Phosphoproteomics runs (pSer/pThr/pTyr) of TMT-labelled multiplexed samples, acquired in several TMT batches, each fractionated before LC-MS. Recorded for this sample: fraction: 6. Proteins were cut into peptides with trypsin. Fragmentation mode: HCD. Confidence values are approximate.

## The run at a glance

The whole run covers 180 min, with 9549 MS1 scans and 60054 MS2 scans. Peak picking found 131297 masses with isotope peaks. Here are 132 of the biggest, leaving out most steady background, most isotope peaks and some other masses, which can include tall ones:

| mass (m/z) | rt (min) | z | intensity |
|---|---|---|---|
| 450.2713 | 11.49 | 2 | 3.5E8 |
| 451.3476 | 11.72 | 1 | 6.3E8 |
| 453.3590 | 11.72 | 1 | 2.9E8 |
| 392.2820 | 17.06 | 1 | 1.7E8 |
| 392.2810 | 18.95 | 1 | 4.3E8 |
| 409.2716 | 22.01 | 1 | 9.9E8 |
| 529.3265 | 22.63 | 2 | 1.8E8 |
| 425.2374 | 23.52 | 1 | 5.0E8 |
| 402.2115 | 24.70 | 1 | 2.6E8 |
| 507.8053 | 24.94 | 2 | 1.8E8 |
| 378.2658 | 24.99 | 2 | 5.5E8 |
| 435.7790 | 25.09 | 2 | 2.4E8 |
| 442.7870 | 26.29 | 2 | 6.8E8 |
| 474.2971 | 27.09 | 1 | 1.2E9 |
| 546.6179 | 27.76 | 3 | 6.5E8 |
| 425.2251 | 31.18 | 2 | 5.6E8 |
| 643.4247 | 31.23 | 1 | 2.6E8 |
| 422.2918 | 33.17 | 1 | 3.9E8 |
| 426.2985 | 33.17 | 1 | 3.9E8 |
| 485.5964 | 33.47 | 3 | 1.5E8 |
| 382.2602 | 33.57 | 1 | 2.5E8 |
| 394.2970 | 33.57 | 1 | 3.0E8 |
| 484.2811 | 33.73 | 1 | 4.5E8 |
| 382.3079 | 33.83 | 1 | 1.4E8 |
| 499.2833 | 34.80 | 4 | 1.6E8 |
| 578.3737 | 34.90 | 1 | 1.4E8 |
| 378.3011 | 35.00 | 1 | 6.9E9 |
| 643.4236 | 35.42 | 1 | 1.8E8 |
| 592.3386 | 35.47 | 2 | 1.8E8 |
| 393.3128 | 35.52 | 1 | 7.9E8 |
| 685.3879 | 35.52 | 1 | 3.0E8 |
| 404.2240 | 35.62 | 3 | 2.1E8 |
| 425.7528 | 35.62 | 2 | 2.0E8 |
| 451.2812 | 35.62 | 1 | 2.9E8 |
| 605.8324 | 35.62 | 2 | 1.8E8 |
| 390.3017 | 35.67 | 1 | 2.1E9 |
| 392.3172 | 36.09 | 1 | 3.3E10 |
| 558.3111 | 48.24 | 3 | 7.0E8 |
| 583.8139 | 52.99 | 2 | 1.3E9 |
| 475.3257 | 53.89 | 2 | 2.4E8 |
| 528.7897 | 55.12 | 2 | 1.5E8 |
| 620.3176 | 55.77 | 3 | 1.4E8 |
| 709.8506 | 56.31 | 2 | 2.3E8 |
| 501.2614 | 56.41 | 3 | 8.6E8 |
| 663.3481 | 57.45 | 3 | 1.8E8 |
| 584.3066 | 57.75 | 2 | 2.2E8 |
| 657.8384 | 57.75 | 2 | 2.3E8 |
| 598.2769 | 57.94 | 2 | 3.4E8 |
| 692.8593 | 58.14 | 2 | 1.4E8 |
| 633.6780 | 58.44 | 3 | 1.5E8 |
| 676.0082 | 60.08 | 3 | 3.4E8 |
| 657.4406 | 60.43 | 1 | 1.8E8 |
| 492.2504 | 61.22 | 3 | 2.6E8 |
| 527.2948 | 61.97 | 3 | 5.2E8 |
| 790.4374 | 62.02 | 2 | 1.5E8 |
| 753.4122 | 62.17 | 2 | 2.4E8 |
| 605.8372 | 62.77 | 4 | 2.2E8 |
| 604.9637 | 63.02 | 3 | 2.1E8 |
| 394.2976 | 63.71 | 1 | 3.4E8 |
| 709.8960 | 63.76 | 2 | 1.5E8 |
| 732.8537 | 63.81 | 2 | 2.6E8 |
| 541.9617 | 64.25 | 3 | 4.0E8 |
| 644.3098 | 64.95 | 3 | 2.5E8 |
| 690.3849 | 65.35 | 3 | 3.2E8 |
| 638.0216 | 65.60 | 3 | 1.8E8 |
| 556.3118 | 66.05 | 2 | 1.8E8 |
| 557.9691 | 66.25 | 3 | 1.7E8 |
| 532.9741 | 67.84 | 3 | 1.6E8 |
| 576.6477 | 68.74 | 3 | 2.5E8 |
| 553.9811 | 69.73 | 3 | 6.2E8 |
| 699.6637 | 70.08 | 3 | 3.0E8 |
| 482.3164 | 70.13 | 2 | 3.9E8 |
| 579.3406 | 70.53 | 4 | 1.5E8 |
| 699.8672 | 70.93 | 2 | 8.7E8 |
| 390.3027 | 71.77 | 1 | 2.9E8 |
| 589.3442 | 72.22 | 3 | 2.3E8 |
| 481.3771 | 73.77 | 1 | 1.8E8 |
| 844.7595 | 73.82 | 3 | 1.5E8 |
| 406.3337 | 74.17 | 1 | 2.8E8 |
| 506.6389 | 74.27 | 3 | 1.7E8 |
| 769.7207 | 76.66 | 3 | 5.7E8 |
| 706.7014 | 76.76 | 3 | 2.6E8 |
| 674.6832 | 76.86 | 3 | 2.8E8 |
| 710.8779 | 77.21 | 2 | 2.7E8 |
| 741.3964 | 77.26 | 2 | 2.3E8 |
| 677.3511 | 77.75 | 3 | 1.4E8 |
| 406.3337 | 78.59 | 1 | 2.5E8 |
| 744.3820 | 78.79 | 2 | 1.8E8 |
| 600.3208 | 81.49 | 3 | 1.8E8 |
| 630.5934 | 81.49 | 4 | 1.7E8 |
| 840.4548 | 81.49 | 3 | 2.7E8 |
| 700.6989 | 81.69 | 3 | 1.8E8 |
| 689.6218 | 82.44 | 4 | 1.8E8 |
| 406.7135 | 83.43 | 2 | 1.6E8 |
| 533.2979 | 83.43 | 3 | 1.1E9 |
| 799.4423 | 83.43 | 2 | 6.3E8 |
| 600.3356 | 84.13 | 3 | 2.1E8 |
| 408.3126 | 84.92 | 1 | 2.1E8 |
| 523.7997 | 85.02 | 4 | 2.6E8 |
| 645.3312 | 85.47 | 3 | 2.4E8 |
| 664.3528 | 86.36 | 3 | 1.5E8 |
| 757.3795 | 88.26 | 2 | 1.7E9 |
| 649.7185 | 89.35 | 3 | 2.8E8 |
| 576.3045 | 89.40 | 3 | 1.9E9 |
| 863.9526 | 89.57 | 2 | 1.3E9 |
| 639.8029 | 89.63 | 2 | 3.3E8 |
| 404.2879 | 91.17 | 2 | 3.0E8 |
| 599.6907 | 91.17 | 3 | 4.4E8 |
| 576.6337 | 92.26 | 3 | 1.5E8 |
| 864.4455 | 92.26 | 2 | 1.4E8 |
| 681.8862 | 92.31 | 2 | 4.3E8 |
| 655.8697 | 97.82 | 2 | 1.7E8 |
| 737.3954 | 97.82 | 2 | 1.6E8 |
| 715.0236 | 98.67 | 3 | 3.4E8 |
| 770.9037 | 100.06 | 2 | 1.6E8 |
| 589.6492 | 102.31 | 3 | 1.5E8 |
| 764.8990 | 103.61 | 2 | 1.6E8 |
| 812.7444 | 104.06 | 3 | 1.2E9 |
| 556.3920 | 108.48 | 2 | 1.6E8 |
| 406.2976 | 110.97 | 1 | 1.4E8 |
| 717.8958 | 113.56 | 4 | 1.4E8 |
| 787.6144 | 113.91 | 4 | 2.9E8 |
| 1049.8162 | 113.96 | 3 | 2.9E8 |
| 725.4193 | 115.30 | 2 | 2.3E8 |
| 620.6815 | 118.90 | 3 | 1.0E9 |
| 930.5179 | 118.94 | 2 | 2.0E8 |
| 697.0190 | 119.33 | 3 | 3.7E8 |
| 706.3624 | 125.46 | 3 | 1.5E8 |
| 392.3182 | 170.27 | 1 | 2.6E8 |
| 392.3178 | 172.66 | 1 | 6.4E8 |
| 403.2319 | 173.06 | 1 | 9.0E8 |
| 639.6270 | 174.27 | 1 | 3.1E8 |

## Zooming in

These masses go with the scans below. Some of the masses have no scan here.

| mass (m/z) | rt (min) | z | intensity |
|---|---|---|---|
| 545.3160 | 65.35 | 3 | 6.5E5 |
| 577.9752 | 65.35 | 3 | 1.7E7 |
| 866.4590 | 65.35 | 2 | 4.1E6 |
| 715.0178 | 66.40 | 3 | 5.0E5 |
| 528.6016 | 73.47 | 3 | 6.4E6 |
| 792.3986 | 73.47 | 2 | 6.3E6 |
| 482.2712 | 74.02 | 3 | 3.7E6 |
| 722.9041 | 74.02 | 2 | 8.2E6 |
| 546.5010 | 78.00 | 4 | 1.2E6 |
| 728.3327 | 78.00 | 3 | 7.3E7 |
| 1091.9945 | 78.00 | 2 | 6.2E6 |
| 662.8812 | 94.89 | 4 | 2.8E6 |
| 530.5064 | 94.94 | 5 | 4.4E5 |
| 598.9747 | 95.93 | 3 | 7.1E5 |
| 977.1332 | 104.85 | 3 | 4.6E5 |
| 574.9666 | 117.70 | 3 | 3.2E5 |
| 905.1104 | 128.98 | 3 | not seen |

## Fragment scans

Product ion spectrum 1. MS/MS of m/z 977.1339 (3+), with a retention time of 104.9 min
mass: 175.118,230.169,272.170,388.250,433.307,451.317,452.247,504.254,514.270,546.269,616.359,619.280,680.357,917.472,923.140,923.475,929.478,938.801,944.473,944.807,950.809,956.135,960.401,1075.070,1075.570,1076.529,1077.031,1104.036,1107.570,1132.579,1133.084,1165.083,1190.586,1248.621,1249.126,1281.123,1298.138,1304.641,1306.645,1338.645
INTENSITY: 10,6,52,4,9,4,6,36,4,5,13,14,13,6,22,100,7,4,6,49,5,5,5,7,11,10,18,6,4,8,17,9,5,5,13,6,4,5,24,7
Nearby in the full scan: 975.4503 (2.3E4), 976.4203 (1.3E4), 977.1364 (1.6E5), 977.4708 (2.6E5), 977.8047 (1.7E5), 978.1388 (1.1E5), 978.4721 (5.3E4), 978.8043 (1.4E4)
Peaks accounted for: 272.170 y2+; 504.254 y4-H3PO4+; 1077.031 y19-H3PO4++ isotope; 619.280 y5-H3PO4+; 616.359 b3-CH4SO+; 680.357 b3+; 1076.529 y19-H3PO4++; 175.118 y1+; 452.247 b1+; 944.473 precursor-H3PO4+++; 960.401 y8-H3PO4+
Sequence: (tmtpro)-M(ox)VEPENAVTITPLRPEDDYS(ph)PR [probable]

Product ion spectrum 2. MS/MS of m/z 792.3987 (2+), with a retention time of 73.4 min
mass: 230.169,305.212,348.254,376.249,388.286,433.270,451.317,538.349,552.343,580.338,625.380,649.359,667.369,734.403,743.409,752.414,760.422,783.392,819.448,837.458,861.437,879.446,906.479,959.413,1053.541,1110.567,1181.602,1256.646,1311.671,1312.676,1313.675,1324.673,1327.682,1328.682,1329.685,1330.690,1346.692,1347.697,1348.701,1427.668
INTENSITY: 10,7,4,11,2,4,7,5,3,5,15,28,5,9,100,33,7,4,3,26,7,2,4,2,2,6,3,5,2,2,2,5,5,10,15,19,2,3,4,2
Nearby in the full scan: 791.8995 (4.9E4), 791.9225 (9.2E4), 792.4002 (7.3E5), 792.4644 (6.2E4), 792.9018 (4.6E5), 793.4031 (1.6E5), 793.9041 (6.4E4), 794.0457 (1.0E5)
Peaks accounted for: 743.409 precursor-H3PO4++; 649.359 b4-H3PO4+; 837.458 y5+; 625.380 y3+; 376.249 b1+; 861.437 b6-H3PO4+; 305.212 whole tag; 451.317 y1+; 1110.567 y8-H3PO4+; 580.338 b3+; 538.349 y2+; 906.479 y6-H3PO4+; 433.270 b2+; 783.392 precursor-H2O++; 348.254 a1+; 552.343 a3+; 819.448 y5-H2O+; 1053.541 y7-H3PO4+; 959.413 b6+
Sequence: (tmtpro)-AGFS(ph)PDSSK(tmtpro) [confident]

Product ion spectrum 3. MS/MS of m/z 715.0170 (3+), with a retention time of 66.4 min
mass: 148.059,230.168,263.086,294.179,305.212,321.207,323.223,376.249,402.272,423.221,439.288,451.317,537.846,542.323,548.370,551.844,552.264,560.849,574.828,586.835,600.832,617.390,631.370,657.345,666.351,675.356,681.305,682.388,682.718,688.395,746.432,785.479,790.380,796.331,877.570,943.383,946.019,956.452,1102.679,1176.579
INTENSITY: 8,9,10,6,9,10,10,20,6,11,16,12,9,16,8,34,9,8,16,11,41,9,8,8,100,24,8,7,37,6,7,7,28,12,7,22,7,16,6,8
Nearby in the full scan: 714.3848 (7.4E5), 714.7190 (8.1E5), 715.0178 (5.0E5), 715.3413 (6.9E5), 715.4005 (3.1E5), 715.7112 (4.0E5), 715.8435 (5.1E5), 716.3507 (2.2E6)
Peaks accounted for: 600.832 b5++; 551.844 b5-H3PO4++; 943.383 y8+; 376.249 b1+; 439.288 b3-H3PO4++; 423.221 internal-PPVE; 263.086 y2+; 552.264 internal-PPVEE; 305.212 whole tag; 681.305 internal-PPVEEE; 148.059 y1+; 877.570 b3-H3PO4+; 1102.679 b5-H3PO4+; 294.179 internal-PPV
Sequence: (tmtpro)-AK(tmtpro)S(ph)PQPPVEEEDE [probable]

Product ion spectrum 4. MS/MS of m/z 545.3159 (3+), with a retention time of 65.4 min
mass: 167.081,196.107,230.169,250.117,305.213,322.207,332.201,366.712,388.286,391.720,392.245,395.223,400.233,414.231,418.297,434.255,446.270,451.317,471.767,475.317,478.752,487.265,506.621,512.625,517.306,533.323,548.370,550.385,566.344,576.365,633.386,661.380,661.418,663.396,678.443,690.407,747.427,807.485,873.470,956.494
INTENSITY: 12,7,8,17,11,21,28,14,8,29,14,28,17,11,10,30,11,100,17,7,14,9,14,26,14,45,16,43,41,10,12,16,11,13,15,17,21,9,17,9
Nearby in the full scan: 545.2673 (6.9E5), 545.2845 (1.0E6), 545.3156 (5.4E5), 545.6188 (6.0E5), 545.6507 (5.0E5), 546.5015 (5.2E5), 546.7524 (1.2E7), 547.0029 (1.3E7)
Peaks accounted for: 451.317 y1+; 533.323 b2+; 550.385 y2+; 434.255 b1+; 661.380 b3+; 678.443 y3+; 633.386 a3+; 305.213 whole tag; 661.418 y3-NH3+; 807.485 y4+; 956.494 b6+
Sequence: (tmtpro)-EVQS(-h2o)PEQVK(tmtpro) [probable]

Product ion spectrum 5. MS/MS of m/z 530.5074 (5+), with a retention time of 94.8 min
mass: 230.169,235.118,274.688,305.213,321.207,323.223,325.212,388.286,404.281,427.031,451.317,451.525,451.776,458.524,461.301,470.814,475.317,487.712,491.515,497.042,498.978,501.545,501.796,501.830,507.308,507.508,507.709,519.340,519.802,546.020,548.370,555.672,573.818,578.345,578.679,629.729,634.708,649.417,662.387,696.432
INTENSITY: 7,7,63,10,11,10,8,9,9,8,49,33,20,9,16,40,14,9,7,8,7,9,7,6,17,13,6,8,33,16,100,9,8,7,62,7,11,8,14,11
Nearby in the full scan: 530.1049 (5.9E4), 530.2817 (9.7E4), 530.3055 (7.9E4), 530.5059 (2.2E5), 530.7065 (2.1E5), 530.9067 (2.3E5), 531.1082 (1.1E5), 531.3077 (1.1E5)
Peaks accounted for: 548.370 y2+; 274.688 y2++; 451.317 y1+; 470.814 b6-H3PO4++; 519.802 b6++; 475.317 b2+; 305.213 whole tag; 555.672 b9+++; 404.281 b1+; 519.340 b7-H3PO4++; 325.212 y3++; 649.417 y3+
Sequence: (tmtpro)-VAIIRT(ph)PPK(tmtpro)S(ph)PATPK(tmtpro) [probable]

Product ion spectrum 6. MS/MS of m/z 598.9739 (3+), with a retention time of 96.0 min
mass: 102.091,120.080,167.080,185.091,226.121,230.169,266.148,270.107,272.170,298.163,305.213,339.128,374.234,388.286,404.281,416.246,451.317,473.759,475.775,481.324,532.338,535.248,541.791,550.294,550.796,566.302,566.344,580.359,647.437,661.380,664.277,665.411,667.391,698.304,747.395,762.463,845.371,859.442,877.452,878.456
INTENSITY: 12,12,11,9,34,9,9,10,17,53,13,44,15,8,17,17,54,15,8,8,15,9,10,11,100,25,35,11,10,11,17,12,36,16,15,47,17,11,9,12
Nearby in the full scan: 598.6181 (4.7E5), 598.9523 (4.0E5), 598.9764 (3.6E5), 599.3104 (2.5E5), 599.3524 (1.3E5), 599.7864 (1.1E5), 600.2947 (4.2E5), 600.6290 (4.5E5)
Peaks accounted for: 451.317 y1+; 667.391 y3+; 845.371 b4+; 698.304 b3+; 747.395 b4-H3PO4+; 305.213 whole tag; 120.080 Imm-F; 580.359 y2+; 475.775 y6++
Sequence: (tmtpro)-S(ph)PEFPSVSEK(tmtpro) [confident]

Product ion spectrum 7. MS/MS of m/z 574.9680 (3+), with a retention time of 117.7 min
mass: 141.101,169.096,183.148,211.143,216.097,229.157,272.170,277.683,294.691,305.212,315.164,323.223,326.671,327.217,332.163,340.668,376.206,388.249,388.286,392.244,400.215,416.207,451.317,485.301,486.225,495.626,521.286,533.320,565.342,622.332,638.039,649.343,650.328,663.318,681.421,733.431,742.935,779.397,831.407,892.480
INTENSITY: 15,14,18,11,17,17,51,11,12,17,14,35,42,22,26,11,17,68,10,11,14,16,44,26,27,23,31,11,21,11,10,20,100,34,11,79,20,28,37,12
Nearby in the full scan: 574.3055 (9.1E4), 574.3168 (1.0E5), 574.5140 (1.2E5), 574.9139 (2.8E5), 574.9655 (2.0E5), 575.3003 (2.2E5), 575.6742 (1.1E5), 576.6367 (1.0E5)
Peaks accounted for: 733.431 y7-H3PO4+; 272.170 y2+; 831.407 y7+; 663.318 y5+; 779.397 b4+; 486.225 b1+; 332.163 y5++; 485.301 b2-H3PO4+; 565.342 y5-H3PO4+; 305.212 whole tag; 416.207 y7++; 892.480 b5+; 681.421 b4-H3PO4+
Sequence: (tmtpro)-T(ph)PPVLPAPLT(ph)PR [confident]

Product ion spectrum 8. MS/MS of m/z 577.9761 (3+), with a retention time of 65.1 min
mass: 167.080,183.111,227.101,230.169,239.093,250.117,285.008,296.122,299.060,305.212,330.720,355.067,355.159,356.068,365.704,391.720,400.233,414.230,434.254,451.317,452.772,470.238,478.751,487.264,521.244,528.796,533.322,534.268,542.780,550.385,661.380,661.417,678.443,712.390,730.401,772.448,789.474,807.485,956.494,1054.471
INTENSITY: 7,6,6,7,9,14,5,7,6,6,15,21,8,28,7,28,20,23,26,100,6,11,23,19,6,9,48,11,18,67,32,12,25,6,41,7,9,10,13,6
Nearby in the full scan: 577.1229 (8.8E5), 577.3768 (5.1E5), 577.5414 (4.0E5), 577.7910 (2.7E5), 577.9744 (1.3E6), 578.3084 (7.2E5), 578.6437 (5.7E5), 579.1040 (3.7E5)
Against scan 4, this peptide measures about 97.98 Da heavier. Recurring here: that scan's b1+, b2+, b3+, y1+, y2+, y3+ and y4+. Moved by the same mass: that scan's b6+ to 1054.471.
Peaks accounted for: 451.317 y1+; 550.385 y2+; 533.322 b2+; 730.401 b4-H3PO4+; 661.380 b3+; 434.254 b1+; 678.443 y3+; 956.494 b6-H3PO4+; 661.417 y3-NH3+; 807.485 y4+; 789.474 y4-H2O+; 355.159 internal-PEQ; 1054.471 b6+; 452.772 y5++; 227.101 internal-PE; 305.212 whole tag
Sequence: (tmtpro)-EVQS(ph)PEQVK(tmtpro) [confident]

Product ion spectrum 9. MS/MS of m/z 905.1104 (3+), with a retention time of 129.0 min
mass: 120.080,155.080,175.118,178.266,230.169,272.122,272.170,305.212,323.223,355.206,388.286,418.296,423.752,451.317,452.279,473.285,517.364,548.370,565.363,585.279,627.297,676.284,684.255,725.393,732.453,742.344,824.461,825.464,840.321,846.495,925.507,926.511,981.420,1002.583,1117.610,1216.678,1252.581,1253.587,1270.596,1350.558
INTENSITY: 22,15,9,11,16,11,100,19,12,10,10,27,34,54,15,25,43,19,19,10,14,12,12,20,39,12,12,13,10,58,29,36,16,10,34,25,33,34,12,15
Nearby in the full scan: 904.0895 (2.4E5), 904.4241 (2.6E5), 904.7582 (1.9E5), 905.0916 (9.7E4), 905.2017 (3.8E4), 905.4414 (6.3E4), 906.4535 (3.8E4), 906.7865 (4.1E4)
Peaks accounted for: 272.170 y2+; 846.495 b5+; 517.364 b2+; 732.453 b4+; 1253.587 y12-H3PO4+ isotope; 1117.610 b8+; 1252.581 y12-H3PO4+; 418.296 b1+; 1216.678 b9+; 120.080 Imm-F; 305.212 whole tag; 155.080 internal-PG; 1350.558 y12+; 742.344 y7-H3PO4+; 272.122 internal-VGD; 355.206 y3-H3PO4+; 1002.583 b7+; 840.321 y7+; 175.118 y1+
Sequence: (tmtpro)-IVSQNVGDVFPGIQDSGQDT(ph)PR [probable]

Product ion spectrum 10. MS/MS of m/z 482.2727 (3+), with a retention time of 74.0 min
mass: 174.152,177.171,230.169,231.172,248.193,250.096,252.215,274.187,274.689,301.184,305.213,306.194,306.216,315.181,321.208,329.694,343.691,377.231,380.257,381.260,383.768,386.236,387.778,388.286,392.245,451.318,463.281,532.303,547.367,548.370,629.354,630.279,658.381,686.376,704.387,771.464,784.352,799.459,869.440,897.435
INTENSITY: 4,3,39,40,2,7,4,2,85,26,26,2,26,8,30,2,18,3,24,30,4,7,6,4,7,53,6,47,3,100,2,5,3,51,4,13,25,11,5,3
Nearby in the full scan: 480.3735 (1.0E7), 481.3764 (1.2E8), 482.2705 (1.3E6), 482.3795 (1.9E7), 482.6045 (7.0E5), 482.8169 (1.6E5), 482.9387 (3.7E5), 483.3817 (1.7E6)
Peaks accounted for: 548.370 y2+; 274.689 y2++; 451.318 y1+; 686.376 b5-H3PO4+; 532.303 b3-H3PO4+; 305.213 whole tag; 784.352 b5+; 799.459 b6-H3PO4+; 392.245 b1+; 463.281 b2+; 630.279 b3+; 869.440 a6+; 897.435 b6+; 629.354 b4-H3PO4+
Sequence: (tmtpro)-SAS(ph)PGLPK(tmtpro) [confident]

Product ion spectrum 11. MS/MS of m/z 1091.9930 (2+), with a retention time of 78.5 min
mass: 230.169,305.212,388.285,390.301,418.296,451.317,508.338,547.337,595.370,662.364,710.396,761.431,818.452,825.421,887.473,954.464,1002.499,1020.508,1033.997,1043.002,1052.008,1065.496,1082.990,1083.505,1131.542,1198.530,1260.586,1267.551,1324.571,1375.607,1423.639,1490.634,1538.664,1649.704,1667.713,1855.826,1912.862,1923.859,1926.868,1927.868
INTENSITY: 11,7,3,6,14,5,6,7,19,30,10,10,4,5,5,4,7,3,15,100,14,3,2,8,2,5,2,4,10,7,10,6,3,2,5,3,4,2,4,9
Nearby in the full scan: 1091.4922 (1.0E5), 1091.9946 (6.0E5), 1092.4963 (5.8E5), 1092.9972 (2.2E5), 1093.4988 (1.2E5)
Peaks accounted for: 1043.002 precursor-H3PO4++; 662.364 b3+; 595.370 y3+; 418.296 b1+; 1423.639 y11-H3PO4+; 710.396 y4+; 761.431 b4+; 1324.571 y10-H3PO4+; 1083.505 y7+; 1002.499 b7-H3PO4+; 547.337 b2+; 305.212 whole tag; 1375.607 b10-H3PO4+; 390.301 a1+; 1490.634 b11-H3PO4+; 508.338 y2+; 451.317 y1+; 1667.713 y13-H3PO4+; 1198.530 y8+; 887.473 b6-H3PO4+; 825.421 y5+; 954.464 y6+; 1267.551 y9-H3PO4+; 818.452 b5+; 1065.496 y7-H2O+; 1538.664 y12-H3PO4+; 1131.542 b8-H3PO4+; 1260.586 b9-H3PO4+; 1082.990 precursor-H2O++
Sequence: (tmtpro)-IEDVGS(ph)DEEDDSGK(tmtpro) [confident]

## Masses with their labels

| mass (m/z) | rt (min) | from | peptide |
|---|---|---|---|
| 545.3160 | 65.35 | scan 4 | (tmtpro)-EVQS(-h2o)PEQVK(tmtpro) |
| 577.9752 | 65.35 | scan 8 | (tmtpro)-EVQS(ph)PEQVK(tmtpro) |
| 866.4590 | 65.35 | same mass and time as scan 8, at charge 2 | (tmtpro)-EVQS(ph)PEQVK(tmtpro) |
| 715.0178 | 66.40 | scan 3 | (tmtpro)-AK(tmtpro)S(ph)PQPPVEEEDE |
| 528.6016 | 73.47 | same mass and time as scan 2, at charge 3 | (tmtpro)-AGFS(ph)PDSSK(tmtpro) |
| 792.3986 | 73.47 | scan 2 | (tmtpro)-AGFS(ph)PDSSK(tmtpro) |
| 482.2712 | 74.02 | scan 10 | (tmtpro)-SAS(ph)PGLPK(tmtpro) |
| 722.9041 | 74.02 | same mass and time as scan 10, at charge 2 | (tmtpro)-SAS(ph)PGLPK(tmtpro) |
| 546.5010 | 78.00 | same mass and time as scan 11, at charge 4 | (tmtpro)-IEDVGS(ph)DEEDDSGK(tmtpro) |
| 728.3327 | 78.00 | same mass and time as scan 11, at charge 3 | (tmtpro)-IEDVGS(ph)DEEDDSGK(tmtpro) |
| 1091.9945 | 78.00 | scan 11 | (tmtpro)-IEDVGS(ph)DEEDDSGK(tmtpro) |
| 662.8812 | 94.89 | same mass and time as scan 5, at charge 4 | (tmtpro)-VAIIRT(ph)PPK(tmtpro)S(ph)PATPK(tmtpro) |
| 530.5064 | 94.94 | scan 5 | (tmtpro)-VAIIRT(ph)PPK(tmtpro)S(ph)PATPK(tmtpro) |
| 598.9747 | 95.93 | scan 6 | (tmtpro)-S(ph)PEFPSVSEK(tmtpro) |
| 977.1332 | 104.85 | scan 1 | (tmtpro)-M(ox)VEPENAVTITPLRPEDDYS(ph)PR |
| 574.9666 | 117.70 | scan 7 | (tmtpro)-T(ph)PPVLPAPLT(ph)PR |
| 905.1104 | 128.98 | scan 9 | (tmtpro)-IVSQNVGDVFPGIQDSGQDT(ph)PR |